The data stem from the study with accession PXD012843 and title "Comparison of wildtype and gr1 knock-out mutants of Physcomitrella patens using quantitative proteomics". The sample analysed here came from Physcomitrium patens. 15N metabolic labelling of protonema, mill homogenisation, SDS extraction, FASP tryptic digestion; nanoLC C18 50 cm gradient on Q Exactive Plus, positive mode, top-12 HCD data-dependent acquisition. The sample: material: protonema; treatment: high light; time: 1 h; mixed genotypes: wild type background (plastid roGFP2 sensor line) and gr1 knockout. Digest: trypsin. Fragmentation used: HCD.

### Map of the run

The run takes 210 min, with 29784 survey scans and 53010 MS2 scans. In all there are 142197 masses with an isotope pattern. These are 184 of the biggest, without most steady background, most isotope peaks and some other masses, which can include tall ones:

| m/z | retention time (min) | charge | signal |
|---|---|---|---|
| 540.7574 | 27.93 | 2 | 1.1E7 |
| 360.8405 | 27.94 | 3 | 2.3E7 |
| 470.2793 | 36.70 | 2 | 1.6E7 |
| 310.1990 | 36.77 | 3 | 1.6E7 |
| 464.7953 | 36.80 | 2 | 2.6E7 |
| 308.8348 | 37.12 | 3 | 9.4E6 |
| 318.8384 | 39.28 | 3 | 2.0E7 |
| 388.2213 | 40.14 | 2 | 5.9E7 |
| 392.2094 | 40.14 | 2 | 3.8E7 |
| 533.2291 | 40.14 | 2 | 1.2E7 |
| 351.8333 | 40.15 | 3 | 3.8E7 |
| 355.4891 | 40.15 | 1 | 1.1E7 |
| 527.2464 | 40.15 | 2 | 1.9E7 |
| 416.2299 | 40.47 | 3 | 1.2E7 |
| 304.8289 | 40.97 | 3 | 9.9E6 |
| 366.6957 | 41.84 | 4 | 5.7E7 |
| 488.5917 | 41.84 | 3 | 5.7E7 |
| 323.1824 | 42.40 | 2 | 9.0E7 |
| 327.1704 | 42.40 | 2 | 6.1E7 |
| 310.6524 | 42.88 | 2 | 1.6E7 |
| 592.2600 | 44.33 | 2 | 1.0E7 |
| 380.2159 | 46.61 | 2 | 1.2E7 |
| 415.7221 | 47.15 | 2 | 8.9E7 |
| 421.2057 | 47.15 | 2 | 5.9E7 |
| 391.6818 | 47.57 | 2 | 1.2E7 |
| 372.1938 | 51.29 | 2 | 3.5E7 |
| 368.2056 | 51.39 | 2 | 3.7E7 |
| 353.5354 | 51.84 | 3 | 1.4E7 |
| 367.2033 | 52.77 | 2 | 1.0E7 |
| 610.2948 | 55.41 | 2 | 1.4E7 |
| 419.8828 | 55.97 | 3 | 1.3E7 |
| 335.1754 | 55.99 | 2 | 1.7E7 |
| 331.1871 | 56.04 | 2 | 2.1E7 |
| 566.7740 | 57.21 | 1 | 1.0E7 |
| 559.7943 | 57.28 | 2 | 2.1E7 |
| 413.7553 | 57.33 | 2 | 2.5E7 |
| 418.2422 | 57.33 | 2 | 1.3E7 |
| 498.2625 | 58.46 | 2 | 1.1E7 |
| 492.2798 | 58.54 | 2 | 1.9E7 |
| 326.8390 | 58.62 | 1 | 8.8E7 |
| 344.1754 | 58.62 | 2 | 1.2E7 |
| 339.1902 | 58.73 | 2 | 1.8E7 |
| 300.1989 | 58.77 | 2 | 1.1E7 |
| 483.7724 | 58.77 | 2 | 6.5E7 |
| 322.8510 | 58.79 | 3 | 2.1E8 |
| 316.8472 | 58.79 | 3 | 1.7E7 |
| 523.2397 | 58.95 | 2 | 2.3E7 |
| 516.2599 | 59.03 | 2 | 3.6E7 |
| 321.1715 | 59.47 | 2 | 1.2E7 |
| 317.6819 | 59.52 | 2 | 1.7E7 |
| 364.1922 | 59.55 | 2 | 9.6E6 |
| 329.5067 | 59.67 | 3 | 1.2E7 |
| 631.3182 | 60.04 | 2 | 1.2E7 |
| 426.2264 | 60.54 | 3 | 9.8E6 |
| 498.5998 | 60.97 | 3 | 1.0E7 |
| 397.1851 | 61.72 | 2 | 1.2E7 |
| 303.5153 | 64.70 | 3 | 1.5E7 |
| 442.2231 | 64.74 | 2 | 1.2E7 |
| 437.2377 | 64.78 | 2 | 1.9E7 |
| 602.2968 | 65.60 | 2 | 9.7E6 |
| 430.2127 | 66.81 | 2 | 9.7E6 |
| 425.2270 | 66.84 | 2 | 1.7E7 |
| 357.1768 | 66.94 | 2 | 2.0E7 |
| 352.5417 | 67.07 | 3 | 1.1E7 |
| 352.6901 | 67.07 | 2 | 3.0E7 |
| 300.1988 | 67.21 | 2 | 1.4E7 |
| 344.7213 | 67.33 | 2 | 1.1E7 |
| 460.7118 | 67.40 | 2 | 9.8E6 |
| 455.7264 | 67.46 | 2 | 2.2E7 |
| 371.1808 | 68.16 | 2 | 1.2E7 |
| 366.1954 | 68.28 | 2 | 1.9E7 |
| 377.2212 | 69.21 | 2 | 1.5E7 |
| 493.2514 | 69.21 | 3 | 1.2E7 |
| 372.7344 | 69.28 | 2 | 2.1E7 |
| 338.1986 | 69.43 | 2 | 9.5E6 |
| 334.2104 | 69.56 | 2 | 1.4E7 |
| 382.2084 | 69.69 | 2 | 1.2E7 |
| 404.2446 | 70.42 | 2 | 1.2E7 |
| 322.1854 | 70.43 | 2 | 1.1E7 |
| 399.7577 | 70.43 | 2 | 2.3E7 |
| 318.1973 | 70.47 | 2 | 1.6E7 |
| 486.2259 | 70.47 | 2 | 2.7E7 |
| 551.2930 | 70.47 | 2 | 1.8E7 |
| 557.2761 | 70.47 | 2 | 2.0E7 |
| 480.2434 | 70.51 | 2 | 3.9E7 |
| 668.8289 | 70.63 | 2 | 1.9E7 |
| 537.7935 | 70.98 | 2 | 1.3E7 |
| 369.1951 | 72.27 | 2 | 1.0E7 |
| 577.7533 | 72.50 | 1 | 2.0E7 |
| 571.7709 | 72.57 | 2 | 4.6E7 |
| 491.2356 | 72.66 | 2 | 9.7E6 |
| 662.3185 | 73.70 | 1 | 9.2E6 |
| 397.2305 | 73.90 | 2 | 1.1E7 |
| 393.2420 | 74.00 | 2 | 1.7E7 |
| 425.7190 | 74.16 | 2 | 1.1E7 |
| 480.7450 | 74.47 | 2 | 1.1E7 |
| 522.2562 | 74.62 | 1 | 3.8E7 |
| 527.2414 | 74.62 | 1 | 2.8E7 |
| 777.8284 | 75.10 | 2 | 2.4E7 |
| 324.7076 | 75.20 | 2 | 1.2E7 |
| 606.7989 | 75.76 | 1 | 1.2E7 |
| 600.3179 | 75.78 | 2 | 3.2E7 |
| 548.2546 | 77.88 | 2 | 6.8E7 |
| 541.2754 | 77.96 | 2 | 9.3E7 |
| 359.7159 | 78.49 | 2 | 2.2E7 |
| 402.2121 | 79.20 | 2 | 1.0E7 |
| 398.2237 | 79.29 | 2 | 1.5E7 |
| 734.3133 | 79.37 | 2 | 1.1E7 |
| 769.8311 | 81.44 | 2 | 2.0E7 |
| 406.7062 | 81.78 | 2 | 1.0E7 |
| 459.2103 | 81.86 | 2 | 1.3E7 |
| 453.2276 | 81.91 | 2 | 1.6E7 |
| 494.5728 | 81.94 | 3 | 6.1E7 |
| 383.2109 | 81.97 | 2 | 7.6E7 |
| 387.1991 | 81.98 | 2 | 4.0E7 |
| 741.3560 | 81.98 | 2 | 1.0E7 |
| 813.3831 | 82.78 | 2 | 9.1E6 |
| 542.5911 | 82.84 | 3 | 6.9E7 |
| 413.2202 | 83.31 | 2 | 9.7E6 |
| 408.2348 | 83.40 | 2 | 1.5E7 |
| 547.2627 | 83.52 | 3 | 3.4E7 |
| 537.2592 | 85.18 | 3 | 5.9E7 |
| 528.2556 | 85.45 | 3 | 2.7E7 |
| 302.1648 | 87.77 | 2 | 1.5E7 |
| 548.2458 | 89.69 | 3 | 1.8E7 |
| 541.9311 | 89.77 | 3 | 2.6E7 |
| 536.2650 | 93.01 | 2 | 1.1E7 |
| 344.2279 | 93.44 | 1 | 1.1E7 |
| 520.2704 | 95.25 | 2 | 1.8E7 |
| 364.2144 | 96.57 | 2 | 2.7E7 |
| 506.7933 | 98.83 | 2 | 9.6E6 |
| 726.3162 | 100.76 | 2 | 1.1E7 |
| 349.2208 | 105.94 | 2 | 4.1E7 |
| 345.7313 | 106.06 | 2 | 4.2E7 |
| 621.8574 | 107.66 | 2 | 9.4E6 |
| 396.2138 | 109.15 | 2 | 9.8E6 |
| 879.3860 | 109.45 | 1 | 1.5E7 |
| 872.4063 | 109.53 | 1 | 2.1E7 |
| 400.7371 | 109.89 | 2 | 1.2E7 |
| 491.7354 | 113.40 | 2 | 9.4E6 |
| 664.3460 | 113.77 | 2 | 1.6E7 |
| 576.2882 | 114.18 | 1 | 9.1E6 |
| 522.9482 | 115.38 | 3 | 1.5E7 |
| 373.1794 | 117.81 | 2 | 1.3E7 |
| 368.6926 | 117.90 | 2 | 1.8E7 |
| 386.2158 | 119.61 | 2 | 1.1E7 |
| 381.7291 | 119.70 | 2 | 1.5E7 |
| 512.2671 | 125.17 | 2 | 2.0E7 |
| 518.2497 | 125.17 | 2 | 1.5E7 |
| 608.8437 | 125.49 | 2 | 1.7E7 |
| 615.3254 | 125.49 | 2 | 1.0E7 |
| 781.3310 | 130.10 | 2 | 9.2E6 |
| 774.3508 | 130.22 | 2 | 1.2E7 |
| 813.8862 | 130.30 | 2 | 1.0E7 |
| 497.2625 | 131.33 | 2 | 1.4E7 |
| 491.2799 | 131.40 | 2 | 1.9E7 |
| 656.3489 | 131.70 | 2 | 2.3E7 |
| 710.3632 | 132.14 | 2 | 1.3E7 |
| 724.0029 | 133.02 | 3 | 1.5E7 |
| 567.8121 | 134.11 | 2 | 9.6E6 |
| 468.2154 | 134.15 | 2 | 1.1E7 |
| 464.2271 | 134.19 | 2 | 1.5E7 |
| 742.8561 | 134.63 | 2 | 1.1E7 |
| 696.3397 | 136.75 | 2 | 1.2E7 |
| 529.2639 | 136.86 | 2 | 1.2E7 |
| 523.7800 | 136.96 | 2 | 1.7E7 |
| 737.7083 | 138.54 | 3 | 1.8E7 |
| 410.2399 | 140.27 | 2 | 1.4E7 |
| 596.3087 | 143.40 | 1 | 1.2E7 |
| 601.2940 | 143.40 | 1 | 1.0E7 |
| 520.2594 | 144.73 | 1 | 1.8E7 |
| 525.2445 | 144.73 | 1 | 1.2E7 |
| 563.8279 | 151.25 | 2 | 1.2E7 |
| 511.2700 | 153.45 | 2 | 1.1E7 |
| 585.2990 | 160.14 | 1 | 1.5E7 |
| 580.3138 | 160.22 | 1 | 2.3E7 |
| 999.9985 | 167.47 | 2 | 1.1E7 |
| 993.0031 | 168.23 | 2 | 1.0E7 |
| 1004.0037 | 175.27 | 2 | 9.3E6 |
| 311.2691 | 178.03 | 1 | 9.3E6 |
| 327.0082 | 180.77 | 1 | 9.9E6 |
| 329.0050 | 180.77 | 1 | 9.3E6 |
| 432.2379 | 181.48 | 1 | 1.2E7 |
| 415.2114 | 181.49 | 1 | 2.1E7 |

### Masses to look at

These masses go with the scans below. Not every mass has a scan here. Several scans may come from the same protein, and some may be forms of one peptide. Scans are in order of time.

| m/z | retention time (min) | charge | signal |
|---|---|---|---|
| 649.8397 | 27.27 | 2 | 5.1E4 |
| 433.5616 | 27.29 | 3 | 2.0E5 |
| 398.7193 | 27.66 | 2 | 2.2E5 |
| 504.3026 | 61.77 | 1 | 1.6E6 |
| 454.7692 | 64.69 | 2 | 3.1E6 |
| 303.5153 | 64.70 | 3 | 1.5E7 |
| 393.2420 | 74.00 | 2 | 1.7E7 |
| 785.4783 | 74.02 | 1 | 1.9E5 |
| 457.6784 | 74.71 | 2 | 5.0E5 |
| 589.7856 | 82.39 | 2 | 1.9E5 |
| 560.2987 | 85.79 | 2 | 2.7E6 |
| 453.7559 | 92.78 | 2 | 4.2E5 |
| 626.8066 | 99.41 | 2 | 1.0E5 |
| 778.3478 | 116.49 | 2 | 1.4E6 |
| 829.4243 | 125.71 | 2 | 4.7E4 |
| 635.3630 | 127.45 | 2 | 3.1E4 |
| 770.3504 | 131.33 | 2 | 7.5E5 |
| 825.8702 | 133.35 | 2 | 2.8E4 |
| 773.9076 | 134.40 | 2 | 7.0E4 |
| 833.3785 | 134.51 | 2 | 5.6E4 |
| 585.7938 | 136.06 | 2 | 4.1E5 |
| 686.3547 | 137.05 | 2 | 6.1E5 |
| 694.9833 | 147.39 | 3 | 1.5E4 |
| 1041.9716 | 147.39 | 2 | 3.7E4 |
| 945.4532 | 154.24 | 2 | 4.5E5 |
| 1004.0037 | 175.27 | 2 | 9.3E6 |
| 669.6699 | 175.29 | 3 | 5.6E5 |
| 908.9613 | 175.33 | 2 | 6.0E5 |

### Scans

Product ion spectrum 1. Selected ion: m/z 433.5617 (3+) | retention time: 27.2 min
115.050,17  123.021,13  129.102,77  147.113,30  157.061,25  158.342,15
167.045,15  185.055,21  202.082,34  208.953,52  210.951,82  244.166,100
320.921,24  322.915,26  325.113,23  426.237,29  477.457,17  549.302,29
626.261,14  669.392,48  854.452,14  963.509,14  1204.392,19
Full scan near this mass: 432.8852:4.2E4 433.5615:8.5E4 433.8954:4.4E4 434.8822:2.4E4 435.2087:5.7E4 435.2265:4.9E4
Ion assignments: y2+ = 244.166; y1-H2O+ = 129.102; y6+ = 669.392; b2+ = 202.082; y1+ = 147.113; y10++ = 549.302; internal-PTQV = 426.237; b2-NH3+ = 185.055
Leading candidate: SNANDKPTQVPK [0.90]
Protein: Magnesium-protoporphyrin IX methyltransferase C-terminal domain-containing protein (LOC112289849, A0A2K1JS35)

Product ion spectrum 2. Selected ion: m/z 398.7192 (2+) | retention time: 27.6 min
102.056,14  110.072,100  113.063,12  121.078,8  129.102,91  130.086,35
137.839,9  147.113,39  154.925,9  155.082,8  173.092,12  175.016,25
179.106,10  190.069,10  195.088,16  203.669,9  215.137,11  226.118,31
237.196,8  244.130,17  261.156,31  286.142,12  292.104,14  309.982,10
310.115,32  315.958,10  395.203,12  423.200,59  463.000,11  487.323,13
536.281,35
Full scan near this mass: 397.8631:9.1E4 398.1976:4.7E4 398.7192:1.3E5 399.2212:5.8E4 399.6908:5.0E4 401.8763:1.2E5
Ion assignments: immonium H = 110.072; y1-H2O+ = 129.102; b4+ = 423.200; y1+ = 147.113; b5+ = 536.281; y1-NH3+ = 130.086; b3+ = 310.115; y2+ = 261.156; y2-NH3+ = 244.130; b2+ = 195.088; b3-H2O+ = 292.104; y4+ = 487.323; internal-GDL = 286.142; a4+ = 395.203
Leading candidate: HGDLLNK [0.98]
Protein: Acyl-[acyl-carrier-protein] desaturase (LOC112289744, A9TX25)

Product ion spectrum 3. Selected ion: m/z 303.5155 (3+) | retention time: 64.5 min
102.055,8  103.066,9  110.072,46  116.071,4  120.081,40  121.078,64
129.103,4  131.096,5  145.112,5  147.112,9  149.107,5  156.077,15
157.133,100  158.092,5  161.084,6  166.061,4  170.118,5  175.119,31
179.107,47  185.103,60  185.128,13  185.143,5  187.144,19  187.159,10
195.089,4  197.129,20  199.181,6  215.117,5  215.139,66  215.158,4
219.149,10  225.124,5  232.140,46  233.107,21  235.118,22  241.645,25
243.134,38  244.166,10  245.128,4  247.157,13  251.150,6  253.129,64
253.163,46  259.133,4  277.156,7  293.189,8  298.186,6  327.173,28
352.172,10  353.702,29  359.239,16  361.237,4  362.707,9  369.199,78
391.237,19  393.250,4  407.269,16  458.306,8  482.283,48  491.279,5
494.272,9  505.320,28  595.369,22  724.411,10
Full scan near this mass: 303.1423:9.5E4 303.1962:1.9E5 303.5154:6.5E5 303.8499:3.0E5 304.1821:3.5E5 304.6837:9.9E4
Ion assignments: a2+ = 157.133; y3+ = 369.199; internal-LE-CO = 215.139; y3++ = 185.103; y4+ = 482.283; y2+ = 232.140; immonium H = 110.072; internal-LE = 243.134; y1+ = 175.119; y6-H2O++ = 353.702; y4++ = 241.645; y5+ = 595.369; b2+ = 185.128; y6+ = 724.411; y3-NH3+ = 352.172; y6++ = 362.707; immonium E = 102.055; y5++ = 298.186; internal-IH = 251.150; y2-NH3+ = 215.117; internal-LE-H2O = 225.124; y1-NH3+ = 158.092; internal-HG = 195.089
Leading candidate: ALELIHGR [0.99]
Protein: Chlorophyll a-b binding protein, chloroplastic (LOC112296073, A0A2K1IZ77)

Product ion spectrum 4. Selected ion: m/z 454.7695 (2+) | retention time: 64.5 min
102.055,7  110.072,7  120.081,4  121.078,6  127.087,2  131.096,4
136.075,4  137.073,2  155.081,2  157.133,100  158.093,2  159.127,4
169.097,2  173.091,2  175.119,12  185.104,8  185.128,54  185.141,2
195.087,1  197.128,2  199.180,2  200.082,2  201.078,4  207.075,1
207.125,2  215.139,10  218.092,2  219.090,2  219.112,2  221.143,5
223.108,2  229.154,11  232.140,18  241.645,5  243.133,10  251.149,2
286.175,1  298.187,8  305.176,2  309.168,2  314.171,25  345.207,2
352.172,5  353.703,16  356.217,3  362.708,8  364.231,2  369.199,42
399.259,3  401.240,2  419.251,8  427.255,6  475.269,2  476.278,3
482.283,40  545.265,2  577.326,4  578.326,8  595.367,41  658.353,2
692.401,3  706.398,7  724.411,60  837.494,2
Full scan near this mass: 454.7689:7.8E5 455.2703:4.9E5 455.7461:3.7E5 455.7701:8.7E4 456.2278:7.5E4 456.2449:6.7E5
The same neutral mass as scan 3, at another charge and at about the same time. The peaks in common include scan 3's y2+, y3+, y4+, y4++, y5+, y5++, y6+ and y6++.
Ion assignments: a2+ = 157.133; y6+ = 724.411; b2+ = 185.128; y3+ = 369.199; y5+ = 595.367; y4+ = 482.283; b3+ = 314.171; y2+ = 232.140; y6-H2O++ = 353.703; y1+ = 175.119; internal-LE = 243.133; internal-LE-CO = 215.139; y7++ = 419.251; y6++ = 362.708; y5++ = 298.187; immonium E = 102.055; immonium H = 110.072; y6-H2O+ = 706.398; b4+ = 427.255; y4++ = 241.645; y3-NH3+ = 352.172; a4+ = 399.259; internal-LEL = 356.217; y7+ = 837.494; y1-NH3+ = 158.093; internal-IH = 251.149; internal-LIH = 364.231; internal-HG = 195.087; a3+ = 286.175
Leading candidate: ALELIHGR [0.99]
Protein: Chlorophyll a-b binding protein, chloroplastic (LOC112296073, A0A2K1IZ77)

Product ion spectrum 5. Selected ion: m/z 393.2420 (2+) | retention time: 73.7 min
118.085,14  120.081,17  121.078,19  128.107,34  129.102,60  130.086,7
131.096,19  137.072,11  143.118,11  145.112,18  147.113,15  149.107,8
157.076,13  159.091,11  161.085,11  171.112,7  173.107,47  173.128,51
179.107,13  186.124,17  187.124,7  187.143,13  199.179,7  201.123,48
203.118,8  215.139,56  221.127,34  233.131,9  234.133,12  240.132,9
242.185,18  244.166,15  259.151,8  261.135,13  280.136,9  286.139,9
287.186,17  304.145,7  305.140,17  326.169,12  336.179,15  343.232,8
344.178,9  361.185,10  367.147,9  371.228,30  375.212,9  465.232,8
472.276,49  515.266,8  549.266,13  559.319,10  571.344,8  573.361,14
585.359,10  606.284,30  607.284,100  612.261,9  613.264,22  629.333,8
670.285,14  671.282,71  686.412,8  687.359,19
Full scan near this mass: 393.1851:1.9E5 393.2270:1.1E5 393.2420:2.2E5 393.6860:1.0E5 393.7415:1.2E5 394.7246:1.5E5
Ion assignments: y2+ = 215.139; a2+ = 173.128; y4+ = 472.276; b2+ = 201.123; internal-LKE = 371.228; y1+ = 118.085; y3-H2O+ = 326.169; y5+ = 585.359; y3+ = 344.178; internal-TLK = 343.232; y6+ = 686.412; b5+ = 571.344
Leading candidate: VTLKEPV [0.99]
Protein: Chlorophyll a-b binding protein, chloroplastic (LOC112296073, A0A2K1IZ77)

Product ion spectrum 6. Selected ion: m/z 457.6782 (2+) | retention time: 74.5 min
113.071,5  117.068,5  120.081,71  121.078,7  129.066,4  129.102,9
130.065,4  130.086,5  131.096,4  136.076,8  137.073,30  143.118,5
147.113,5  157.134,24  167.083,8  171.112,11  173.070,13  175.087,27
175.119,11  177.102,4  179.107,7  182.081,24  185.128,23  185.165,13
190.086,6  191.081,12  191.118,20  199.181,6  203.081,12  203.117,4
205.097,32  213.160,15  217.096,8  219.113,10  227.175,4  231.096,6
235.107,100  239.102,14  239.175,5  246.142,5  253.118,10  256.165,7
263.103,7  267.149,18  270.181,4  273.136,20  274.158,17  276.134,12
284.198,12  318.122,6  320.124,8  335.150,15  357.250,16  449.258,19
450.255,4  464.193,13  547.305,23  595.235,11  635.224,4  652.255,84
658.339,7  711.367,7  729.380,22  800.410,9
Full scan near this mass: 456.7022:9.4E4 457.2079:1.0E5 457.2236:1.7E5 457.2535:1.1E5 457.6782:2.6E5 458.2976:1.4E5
Ion assignments: a2+ = 235.107; y5+ = 652.255; immonium F = 120.081; y2+ = 335.150; y3+ = 464.193; y4+ = 595.235; y1+ = 175.119; b3+ = 320.124; b2+ = 263.103; y2-NH3+ = 318.122; y5-NH3+ = 635.224
Leading candidate: DFGMEC[Carbamidomethyl]R [0.98]
Protein: NAD-dependent epimerase/dehydratase domain-containing protein (LOC112276157, A9TIB8)

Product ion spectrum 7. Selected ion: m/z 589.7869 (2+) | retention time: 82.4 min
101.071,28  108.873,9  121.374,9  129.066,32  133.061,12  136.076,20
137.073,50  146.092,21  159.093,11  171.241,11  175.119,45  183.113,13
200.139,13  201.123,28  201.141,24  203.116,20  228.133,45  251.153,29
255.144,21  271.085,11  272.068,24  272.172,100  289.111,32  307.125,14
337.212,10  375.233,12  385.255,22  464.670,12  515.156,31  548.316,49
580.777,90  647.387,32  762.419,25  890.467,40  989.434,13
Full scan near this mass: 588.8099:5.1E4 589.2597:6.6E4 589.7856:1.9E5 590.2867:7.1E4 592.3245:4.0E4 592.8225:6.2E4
Ion assignments: y2+ = 272.172; parent-H2O++ = 580.777; y4+ = 548.316; y1+ = 175.119; y7+ = 890.467; y5+ = 647.387; b4-NH3+ = 515.156; a1+ = 101.071; y6+ = 762.419; b2-NH3+ = 272.068; y3+ = 385.255; y2-NH3+ = 255.144; immonium Y = 136.076; b2-H2O+ = 271.085
Leading candidate: QC[Carbamidomethyl]QDVYIPR [0.99]
Protein: V-type proton ATPase catalytic subunit A (LOC112275512, A9RHN4)

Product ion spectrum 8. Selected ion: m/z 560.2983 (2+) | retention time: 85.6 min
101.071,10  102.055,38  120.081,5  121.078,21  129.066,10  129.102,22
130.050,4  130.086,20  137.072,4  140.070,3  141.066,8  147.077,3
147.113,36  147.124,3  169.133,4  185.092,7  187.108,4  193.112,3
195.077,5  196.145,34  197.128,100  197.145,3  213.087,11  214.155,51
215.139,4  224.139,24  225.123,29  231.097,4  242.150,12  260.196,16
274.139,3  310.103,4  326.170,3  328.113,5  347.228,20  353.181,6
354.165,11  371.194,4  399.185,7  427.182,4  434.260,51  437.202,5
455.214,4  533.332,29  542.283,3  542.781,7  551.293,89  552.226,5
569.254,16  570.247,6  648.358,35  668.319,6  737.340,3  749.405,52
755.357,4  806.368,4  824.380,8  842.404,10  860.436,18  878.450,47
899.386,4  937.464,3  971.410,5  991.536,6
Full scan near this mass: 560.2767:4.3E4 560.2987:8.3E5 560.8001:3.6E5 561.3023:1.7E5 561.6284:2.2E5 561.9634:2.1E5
Ion assignments: parent-H2O++ = 551.293; y7+ = 749.405; y4+ = 434.260; a2+ = 214.155; y8+ = 878.450; immonium E = 102.055; y1+ = 147.113; y6+ = 648.358; y5+ = 533.332; b2-NH3+ = 225.123; b2-H2O+ = 224.139; y1-H2O+ = 129.102; y1-NH3+ = 130.086; y3+ = 347.228; y8-H2O+ = 860.436; b5-H2O+ = 569.254; y2+ = 260.196; b2+ = 242.150; b3-NH3+ = 354.165; internal-ET-H2O = 213.087; b8-H2O+ = 842.404; a1+ = 101.071; b6-H2O+ = 668.319; b3-H2O+ = 353.181; y9+ = 991.536; b5-NH3+ = 570.247; internal-ET = 231.097; b4-NH3+ = 455.214; b3+ = 371.194; b7-H2O+ = 755.357; internal-VS = 187.108; internal-VSS = 274.139
Leading candidate: QLETDVSSLK [0.99]
Protein: NAD-dependent epimerase/dehydratase domain-containing protein (LOC112276157, A9TIB8)

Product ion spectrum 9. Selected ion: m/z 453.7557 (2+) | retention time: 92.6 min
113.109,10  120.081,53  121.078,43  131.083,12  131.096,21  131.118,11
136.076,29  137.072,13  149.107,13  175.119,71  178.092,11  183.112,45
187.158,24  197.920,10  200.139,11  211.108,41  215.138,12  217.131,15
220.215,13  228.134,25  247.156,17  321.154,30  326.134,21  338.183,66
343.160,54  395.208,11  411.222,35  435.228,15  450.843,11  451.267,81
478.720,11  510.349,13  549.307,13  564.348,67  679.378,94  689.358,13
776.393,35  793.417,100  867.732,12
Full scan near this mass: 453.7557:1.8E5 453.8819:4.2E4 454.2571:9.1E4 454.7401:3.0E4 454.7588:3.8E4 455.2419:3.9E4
Ion assignments: y6+ = 793.417; y5+ = 679.378; y3+ = 451.267; y1+ = 175.119; y4+ = 564.348; y2+ = 338.183; b3+ = 343.160; b2-NH3+ = 211.108; y6-NH3+ = 776.393; y2-NH3+ = 321.154; immonium Y = 136.076; b2+ = 228.134; b3-NH3+ = 326.134; a2+ = 200.139
Leading candidate: LNDLIYR [0.99]
Protein: a variant or close relative of V-type proton ATPase catalytic subunit A (LOC112275512, A9RHN4)

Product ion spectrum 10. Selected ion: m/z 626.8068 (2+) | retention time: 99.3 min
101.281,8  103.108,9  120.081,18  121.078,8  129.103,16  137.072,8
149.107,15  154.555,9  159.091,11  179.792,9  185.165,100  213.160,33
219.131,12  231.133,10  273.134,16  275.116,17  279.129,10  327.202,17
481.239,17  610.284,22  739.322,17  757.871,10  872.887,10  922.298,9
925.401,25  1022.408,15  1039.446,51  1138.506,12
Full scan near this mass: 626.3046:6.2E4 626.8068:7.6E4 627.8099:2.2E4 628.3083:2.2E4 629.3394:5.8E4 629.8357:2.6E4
Ion assignments: a2+ = 185.165; y8+ = 1039.446; b2+ = 213.160; y7+ = 925.401; y5+ = 610.284; y6+ = 739.322; b3+ = 327.202; y4+ = 481.239; y1-H2O+ = 129.103; y8-NH3+ = 1022.408; y9+ = 1138.506; immonium W = 159.091
Leading candidate: LVNWEEGNYK selected as M+1 [0.99]
Protein: AMP-dependent synthetase/ligase domain-containing protein (LOC112282782, A0A2K1KIU7)

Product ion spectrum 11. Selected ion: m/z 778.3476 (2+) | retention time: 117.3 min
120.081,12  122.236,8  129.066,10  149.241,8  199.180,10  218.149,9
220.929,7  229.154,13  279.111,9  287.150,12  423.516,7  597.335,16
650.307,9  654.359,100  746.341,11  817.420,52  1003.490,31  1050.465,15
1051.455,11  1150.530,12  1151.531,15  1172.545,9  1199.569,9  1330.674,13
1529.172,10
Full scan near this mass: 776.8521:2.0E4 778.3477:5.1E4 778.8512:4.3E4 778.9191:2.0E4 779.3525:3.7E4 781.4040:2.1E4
Ion assignments: y6+ = 654.359; y7+ = 817.420; y8+ = 1003.490; y5+ = 597.335; y9+ 13C = 1151.531; y2+ = 229.154; y9+ = 1150.530; parent-CH4SO++ = 746.341
Leading candidate: SSSGSM[Oxidation]WYGPDRPL [0.90]
Protein: Chlorophyll a-b binding protein, chloroplastic (LOC112296073, A0A2K1IZ77)

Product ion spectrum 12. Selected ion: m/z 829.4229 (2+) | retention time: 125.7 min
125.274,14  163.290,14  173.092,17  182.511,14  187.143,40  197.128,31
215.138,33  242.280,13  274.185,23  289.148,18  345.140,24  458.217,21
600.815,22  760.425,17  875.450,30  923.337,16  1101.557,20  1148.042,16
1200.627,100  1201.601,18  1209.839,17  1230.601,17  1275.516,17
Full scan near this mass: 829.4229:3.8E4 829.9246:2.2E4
Ion assignments: y11+ = 1200.627; a2+ = 187.143; b2+ = 215.138; b2-H2O+ = 197.128; y8+ = 875.450; internal-TAGD = 345.140; y11++ = 600.815; b5+ = 458.217; y7+ = 760.425; internal-TA = 173.092
Leading candidate: LTAGDPDLDTTAQALR [0.90]
Protein: Uncharacterized protein (LOC112281833, A0A2K1KNX7)

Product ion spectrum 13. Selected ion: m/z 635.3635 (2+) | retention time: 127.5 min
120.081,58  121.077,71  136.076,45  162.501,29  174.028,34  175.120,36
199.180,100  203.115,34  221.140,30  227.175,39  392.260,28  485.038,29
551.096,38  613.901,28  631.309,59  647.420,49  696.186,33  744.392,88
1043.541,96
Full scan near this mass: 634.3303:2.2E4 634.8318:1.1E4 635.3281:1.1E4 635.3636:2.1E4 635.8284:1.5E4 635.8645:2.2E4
Ion assignments: a2+ = 199.180; y9+ = 1043.541; y6+ = 744.392; y5+ = 631.309; b2+ = 227.175; y1+ = 175.120
Leading candidate: IIDALIEQAQR [0.85]
Protein: ornithine aminotransferase (LOC112291221, A9SVW8)

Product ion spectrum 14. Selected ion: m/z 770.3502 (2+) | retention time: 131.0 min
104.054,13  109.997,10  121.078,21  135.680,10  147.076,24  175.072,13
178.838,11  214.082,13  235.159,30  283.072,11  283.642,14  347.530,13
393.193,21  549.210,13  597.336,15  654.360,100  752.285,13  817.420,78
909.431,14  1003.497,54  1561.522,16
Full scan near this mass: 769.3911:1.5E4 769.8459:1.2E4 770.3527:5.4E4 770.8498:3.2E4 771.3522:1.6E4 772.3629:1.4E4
Against scan 11, this peptide measures about 15.99 Da lighter. Recurring here: scan 11's y5+, y6+, y7+ and y8+.
Ion assignments: y6+ = 654.360; y7+ = 817.420; y8+ = 1003.497; a2+ = 147.076; y5+ = 597.336; immonium M = 104.054; b2+ = 175.072
Leading candidate: SSSGSMWYGPDRPL [0.90]
Protein: Chlorophyll a-b binding protein, chloroplastic (LOC112296073, A0A2K1IZ77)

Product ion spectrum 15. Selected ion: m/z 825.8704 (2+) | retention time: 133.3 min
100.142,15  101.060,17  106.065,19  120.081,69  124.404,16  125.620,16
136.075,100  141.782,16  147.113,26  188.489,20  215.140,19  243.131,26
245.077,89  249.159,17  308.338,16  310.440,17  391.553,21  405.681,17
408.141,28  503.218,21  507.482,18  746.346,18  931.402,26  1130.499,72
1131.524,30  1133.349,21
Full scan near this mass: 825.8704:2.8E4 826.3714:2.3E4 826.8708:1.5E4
Ion assignments: immonium Y = 136.075; b2+ = 245.077; y10+ = 1130.499; immonium F = 120.081; b3+ = 408.141; y1+ = 147.113; y8+ = 931.402; b4-H2O+ = 503.218; y6+ = 746.346
Leading candidate: EDYLAQNAFSSYDK [0.90]
Protein: V-type proton ATPase catalytic subunit A (LOC112275512, A9RHN4)

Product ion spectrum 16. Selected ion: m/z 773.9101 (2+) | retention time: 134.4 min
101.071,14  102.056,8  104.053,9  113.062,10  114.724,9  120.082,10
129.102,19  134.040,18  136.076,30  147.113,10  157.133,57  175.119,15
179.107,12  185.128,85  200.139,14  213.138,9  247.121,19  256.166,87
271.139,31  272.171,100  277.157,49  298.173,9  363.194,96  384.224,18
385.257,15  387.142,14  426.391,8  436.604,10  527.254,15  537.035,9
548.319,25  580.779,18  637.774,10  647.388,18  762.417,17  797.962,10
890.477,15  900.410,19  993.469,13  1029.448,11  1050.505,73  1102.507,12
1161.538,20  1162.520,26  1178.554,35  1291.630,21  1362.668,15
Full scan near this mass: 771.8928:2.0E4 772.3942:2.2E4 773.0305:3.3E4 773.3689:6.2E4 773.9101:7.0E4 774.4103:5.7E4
Compared with scan 7, the neutral mass is about 368.25 Da heavier. Shared peaks include scan 7's y1+, y2+, y3+, y4+, y5+, y6+ and y7+.
Ion assignments: y2+ = 272.171; b3+ = 256.166; b2+ = 185.128; y8+ = 1050.505; a2+ = 157.133; internal-YI = 277.157; y9+ = 1178.554; immonium Y = 136.076; y4+ = 548.319; y10+ = 1291.630; y9-NH3+ = 1161.538; b8+ = 900.410; y5+ = 647.388; y9-H2O++ = 580.779; y6+ = 762.417; y7+ = 890.477; y1+ = 175.119; y11+ = 1362.668; y3+ = 385.257; immonium Q = 101.071
Leading candidate: AIALQC[Carbamidomethyl]QDVYIPR [0.99]
Protein: V-type proton ATPase catalytic subunit A (LOC112275512, A9RHN4)

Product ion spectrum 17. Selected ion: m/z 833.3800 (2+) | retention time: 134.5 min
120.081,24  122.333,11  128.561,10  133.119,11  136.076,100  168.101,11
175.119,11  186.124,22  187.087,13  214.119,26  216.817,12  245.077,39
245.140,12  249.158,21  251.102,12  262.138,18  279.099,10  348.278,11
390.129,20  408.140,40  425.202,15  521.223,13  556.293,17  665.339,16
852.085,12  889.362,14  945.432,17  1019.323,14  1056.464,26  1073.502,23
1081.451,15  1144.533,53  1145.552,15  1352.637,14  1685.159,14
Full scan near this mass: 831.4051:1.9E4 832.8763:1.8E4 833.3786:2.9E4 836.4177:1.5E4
Ion assignments: immonium Y = 136.076; y10+ = 1144.533; b3+ = 408.140; b2+ = 245.077; y9-NH3+ = 1056.464; immonium F = 120.081; b3-H2O+ = 390.129; y2+ = 262.138; y8+ = 945.432; y3+ = 425.202; b4+ = 521.223; internal-DY-CO = 251.102; internal-DY = 279.099
Leading candidate: EDYLAQNAFSTYDK selected as M+1 [0.99]
Protein: a variant or close relative of V-type proton ATPase catalytic subunit A (LOC112275512, A9RHN4)

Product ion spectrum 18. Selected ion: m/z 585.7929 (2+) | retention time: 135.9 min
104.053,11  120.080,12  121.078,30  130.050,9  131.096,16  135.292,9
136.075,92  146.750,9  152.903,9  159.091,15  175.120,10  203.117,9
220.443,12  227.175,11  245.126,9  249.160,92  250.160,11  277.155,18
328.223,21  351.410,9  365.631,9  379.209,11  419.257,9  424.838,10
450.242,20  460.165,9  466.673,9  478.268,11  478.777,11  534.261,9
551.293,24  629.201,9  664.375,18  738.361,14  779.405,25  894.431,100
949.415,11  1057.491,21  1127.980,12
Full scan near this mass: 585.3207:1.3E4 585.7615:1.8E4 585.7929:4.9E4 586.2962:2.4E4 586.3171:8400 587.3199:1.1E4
Ion assignments: y8+ = 894.431; a2+ = 249.160; immonium Y = 136.075; y7+ = 779.405; y5+ = 551.293; y9+ = 1057.491; y4+ = 450.242; b2+ = 277.155; y6+ = 664.375; immonium F = 120.080; y3+ = 379.209; y1+ = 175.120; y5-NH3+ = 534.261
Leading candidate: LYDDLTAGFR [0.99]
Protein: V-type proton ATPase catalytic subunit A (LOC112275512, A9RHN4)

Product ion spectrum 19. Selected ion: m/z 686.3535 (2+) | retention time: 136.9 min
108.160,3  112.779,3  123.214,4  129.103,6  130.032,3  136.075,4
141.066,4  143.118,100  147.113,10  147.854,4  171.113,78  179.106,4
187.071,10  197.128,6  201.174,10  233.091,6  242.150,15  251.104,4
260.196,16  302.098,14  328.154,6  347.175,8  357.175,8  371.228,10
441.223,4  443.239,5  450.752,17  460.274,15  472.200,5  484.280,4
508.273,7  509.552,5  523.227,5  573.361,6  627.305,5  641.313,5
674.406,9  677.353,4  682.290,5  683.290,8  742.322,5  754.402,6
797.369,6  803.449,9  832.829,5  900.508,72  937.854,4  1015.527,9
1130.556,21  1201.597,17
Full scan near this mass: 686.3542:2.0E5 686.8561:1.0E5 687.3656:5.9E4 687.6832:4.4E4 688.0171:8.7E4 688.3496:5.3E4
Ion assignments: a2+ = 143.118; b2+ = 171.113; y8+ = 900.508; y10+ = 1130.556; y11+ = 1201.597; y8++ = 450.752; y2+ = 260.196; y4+ = 460.274; b3+ = 242.150; internal-ADD = 302.098; y3-H2O+ = 371.228; internal-AD = 187.071; y1+ = 147.113; y7+ = 803.449; y6+ = 674.406; y9+ = 1015.527; b4+ = 357.175; y9++ = 508.273; y5+ = 573.361; y1-H2O+ = 129.103; internal-PETLAE = 641.313; b5+ = 472.200; parent-H2O++ = 677.353
Leading candidate: GLADDPETLAELK [0.99]
Protein: Chlorophyll a-b binding protein, chloroplastic (LOC112296073, A0A2K1IZ77)

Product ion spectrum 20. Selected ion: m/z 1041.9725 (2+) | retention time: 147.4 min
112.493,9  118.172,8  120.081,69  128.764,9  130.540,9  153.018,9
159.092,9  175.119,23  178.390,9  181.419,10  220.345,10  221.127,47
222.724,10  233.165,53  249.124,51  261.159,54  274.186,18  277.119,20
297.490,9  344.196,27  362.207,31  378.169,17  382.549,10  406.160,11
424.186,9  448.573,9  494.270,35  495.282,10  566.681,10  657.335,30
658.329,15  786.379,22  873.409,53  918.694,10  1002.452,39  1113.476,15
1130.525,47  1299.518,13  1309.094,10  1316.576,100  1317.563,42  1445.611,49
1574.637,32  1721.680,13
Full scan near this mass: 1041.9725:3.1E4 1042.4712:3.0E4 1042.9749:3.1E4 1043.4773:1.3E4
Ion assignments: y11+ = 1316.576; immonium F = 120.081; b2+ = 261.159; a2+ = 233.165; y7+ = 873.409; internal-FT = 249.124; y12+ = 1445.611; internal-FT-CO = 221.127; y8+ = 1002.452; y4+ = 494.270; b3+ = 362.207; y5+ = 657.335; b3-H2O+ = 344.196; y1+ = 175.119; y6+ = 786.379; internal-FE = 277.119; y2+ = 274.186; y9-NH3+ = 1113.476; internal-FEE = 406.160
Leading candidate: LFTFEEGEQESEYGYVR [0.99]
Protein: V-type proton ATPase catalytic subunit A (LOC112275512, A9RHN4)

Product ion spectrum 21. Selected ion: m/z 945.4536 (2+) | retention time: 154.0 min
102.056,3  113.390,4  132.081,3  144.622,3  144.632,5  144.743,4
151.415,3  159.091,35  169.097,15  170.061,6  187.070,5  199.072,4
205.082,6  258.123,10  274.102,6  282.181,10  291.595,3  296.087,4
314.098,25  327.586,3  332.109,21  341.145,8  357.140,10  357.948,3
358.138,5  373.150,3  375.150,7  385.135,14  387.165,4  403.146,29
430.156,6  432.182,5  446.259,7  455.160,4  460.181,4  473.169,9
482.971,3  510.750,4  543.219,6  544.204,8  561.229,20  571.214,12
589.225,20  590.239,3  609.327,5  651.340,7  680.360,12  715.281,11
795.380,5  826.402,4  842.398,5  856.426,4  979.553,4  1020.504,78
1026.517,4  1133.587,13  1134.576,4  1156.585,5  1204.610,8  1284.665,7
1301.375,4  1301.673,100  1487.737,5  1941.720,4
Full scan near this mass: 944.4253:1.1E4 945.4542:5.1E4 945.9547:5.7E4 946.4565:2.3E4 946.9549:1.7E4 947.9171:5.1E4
Ion assignments: y12+ = 1301.673; y9+ = 1020.504; immonium W = 159.091; b4+ = 403.146; b3-H2O+ = 314.098; b3+ = 332.109; b5+ = 589.225; a5+ = 561.229; internal-PA = 169.097; b4-H2O+ = 385.135; y10+ = 1133.587; y6+ = 680.360; b5-H2O+ = 571.214; internal-PAL = 282.181; internal-AW = 258.123; y11+ = 1204.610; internal-PQD = 341.145; y12-NH3+ = 1284.665; y12++ = 651.340; a4+ = 375.150; y4+ = 446.259; internal-SDA = 274.102; y5+ = 609.327; y13+ = 1487.737; internal-DA = 187.070; y7+ = 795.380; b2-H2O+ = 199.072; internal-SDAW = 460.181; y9++ = 510.750; internal-DAW = 373.150; a1+ = 102.056
Leading candidate: ESDAWPALPQDAYGLEK [0.99]
Protein: NAD-dependent epimerase/dehydratase domain-containing protein (LOC112276157, A9TIB8)

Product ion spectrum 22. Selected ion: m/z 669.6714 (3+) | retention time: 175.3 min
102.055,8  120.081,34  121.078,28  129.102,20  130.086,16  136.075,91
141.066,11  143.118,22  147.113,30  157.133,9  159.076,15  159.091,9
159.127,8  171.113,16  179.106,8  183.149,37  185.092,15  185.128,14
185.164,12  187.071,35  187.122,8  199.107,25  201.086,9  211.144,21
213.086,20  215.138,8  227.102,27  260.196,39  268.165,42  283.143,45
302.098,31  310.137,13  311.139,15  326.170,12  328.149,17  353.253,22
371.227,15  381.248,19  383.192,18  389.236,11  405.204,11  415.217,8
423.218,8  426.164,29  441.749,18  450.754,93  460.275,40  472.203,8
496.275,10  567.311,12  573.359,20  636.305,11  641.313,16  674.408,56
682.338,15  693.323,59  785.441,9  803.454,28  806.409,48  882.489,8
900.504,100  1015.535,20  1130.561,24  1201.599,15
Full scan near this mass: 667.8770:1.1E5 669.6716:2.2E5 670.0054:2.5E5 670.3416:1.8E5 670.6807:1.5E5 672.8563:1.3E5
Relative to scan 19, the neutral mass is about 635.30 Da heavier. The peaks in common include scan 19's y5+, y6+, y7+, y8+, y8++, y9+, y10+ and y11+. Shifted by that mass: that scan's b2+ to 806.409 (b7+ here).
Ion assignments: y8+ = 900.504; y8++ = 450.754; immonium Y = 136.075; b6+ = 693.323; y6+ = 674.408; b7+ = 806.409; a2+ = 283.143; internal-PLG = 268.165; y4+ = 460.275; y2+ = 260.196; internal-PL-CO = 183.149; internal-AD = 187.071; immonium F = 120.081; internal-ADD = 302.098; y1+ = 147.113; b3+ = 426.164; y7+ = 803.454; internal-PE = 227.102; internal-PE-CO = 199.107; y10+ = 1130.561; internal-LG-CO = 143.118; internal-PL = 211.144; internal-DP = 213.086; y5+ = 573.359; y9+ = 1015.535; y1-H2O+ = 129.102; internal-PLGL = 381.248; y8-H2O++ = 441.749; internal-DPLG = 383.192; internal-PET = 328.149; internal-LG = 171.113; internal-PETLAE = 641.313; y1-NH3+ = 130.086; y3-H2O+ = 371.227; internal-AD-CO = 159.076; y11+ = 1201.599; b2+ = 311.139; internal-DP-CO = 185.092; internal-LA = 185.128; internal-PET-H2O = 310.137; internal-PLGLAD = 567.311; internal-DPL = 326.170; b5+ = 636.305; y3+ = 389.236; y7-H2O+ = 785.441; internal-AE = 201.086; internal-LA-CO = 157.133; immonium E = 102.055; internal-TL = 215.138; y8-H2O+ = 882.489; internal-ETLA = 415.217
Leading candidate: YFDPLGLADDPETLAELK [0.99]
Protein: Chlorophyll a-b binding protein, chloroplastic (LOC112296073, A0A2K1IZ77)

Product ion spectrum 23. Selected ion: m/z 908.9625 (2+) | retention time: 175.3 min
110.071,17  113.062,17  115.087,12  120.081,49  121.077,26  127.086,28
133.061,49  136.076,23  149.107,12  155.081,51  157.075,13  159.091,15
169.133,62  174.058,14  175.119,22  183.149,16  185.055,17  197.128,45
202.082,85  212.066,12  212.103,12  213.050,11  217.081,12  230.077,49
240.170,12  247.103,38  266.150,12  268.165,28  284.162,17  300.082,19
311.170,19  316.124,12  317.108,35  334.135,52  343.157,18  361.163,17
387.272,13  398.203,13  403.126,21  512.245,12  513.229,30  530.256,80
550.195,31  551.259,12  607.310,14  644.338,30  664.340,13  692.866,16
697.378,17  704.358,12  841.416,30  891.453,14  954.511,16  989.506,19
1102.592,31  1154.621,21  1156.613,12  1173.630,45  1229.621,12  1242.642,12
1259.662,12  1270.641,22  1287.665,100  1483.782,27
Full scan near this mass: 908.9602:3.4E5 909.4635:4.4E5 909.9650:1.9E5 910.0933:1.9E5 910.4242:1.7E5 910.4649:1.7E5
Ion assignments: b12+ = 1287.665; internal-SN = 202.082; y5+ = 530.256; internal-PV-CO = 169.133; y3+ = 334.135; b2+ = 155.081; y2-NH3+ = 230.077; y1+ = 133.061; internal-PV = 197.128; b11+ = 1173.630; y2+ = 247.103; y3-NH3+ = 317.108; b10+ = 1102.592; b12++ = 644.338; y5-NH3+ = 513.229; a2+ = 127.086; b3+ = 268.165; b14+ = 1483.782; b12-NH3+ = 1270.641; b9+ = 989.506; internal-NPV = 311.170; internal-PVS = 284.162; immonium H = 110.071; b13++ = 692.866; b6-NH3+ = 607.310; internal-NPVS = 398.203; a3+ = 240.170; y3-H2O+ = 316.124; internal-PVS-H2O = 266.150; y5-H2O+ = 512.245; internal-NP = 212.103
Leading candidate: GPLENLLDHLANPVSNN [0.99]
Protein: Chlorophyll a-b binding protein, chloroplastic (LOC112296073, A0A2K1IZ77)

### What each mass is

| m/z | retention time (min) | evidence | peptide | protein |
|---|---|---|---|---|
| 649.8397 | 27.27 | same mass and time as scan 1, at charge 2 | SNANDKPTQVPK | Magnesium-protoporphyrin IX methyltransferase C-terminal domain-containing protein (A0A2K1JS35) |
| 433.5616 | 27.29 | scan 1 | SNANDKPTQVPK | Magnesium-protoporphyrin IX methyltransferase C-terminal domain-containing protein (A0A2K1JS35) |
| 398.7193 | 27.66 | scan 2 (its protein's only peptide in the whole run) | HGDLLNK | Acyl-[acyl-carrier-protein] desaturase (A9TX25) (rests on one peptide) |
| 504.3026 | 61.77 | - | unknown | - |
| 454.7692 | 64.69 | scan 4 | ALELIHGR | Chlorophyll a-b binding protein, chloroplastic (A0A2K1IZ77) |
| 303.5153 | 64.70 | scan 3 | ALELIHGR | Chlorophyll a-b binding protein, chloroplastic (A0A2K1IZ77) |
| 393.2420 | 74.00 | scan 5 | VTLKEPV | Chlorophyll a-b binding protein, chloroplastic (A0A2K1IZ77) |
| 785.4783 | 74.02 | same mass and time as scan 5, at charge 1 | VTLKEPV | Chlorophyll a-b binding protein, chloroplastic (A0A2K1IZ77) |
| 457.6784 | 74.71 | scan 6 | DFGMEC[Carbamidomethyl]R | NAD-dependent epimerase/dehydratase domain-containing protein (A9TIB8) |
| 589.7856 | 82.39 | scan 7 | QC[Carbamidomethyl]QDVYIPR | V-type proton ATPase catalytic subunit A (A9RHN4) |
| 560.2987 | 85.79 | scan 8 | QLETDVSSLK | NAD-dependent epimerase/dehydratase domain-containing protein (A9TIB8) |
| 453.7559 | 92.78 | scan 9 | LNDLIYR | a variant or close relative of V-type proton ATPase catalytic subunit A (A9RHN4) |
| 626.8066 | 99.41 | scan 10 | LVNWEEGNYK selected as M+1 | AMP-dependent synthetase/ligase domain-containing protein (A0A2K1KIU7) |
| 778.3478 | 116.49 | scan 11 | SSSGSM[Oxidation]WYGPDRPL | Chlorophyll a-b binding protein, chloroplastic (A0A2K1IZ77) |
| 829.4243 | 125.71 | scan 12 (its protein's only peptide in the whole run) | LTAGDPDLDTTAQALR | Uncharacterized protein (A0A2K1KNX7) (rests on one peptide) |
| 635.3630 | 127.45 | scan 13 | IIDALIEQAQR | ornithine aminotransferase (A9SVW8) |
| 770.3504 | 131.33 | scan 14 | SSSGSMWYGPDRPL | Chlorophyll a-b binding protein, chloroplastic (A0A2K1IZ77) |
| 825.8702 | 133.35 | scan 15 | EDYLAQNAFSSYDK | V-type proton ATPase catalytic subunit A (A9RHN4) |
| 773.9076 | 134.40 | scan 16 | AIALQC[Carbamidomethyl]QDVYIPR | V-type proton ATPase catalytic subunit A (A9RHN4) |
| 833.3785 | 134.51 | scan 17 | EDYLAQNAFSTYDK selected as M+1 | a variant or close relative of V-type proton ATPase catalytic subunit A (A9RHN4) |
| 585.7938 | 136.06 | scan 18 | LYDDLTAGFR | V-type proton ATPase catalytic subunit A (A9RHN4) |
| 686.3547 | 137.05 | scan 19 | GLADDPETLAELK | Chlorophyll a-b binding protein, chloroplastic (A0A2K1IZ77) |
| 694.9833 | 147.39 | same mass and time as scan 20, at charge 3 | LFTFEEGEQESEYGYVR | V-type proton ATPase catalytic subunit A (A9RHN4) |
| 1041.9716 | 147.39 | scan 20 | LFTFEEGEQESEYGYVR | V-type proton ATPase catalytic subunit A (A9RHN4) |
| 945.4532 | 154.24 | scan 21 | ESDAWPALPQDAYGLEK | NAD-dependent epimerase/dehydratase domain-containing protein (A9TIB8) |
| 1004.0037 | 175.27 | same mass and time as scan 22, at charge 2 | YFDPLGLADDPETLAELK | Chlorophyll a-b binding protein, chloroplastic (A0A2K1IZ77) |
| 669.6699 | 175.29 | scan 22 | YFDPLGLADDPETLAELK | Chlorophyll a-b binding protein, chloroplastic (A0A2K1IZ77) |
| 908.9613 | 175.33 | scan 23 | GPLENLLDHLANPVSNN | Chlorophyll a-b binding protein, chloroplastic (A0A2K1IZ77) |

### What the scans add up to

- Scans 3, 4, 5, 11, 14, 19, 22 and 23: 6 peptides of Chlorophyll a-b binding protein, chloroplastic (LOC112296073, A0A2K1IZ77). These scans cover residues 84-97, 137-144, 165-171, 236-253 and 280-296 of its 308 residues.
- Scans 6, 8 and 21: 3 peptides of NAD-dependent epimerase/dehydratase domain-containing protein (LOC112276157, A9TIB8). These scans cover residues 150-176 and 189-195 of its 376 residues.
- Scans 7, 9, 15, 16, 17, 18 and 20: 7 peptides of V-type proton ATPase catalytic subunit A (LOC112275512, A9RHN4) or of its close relatives.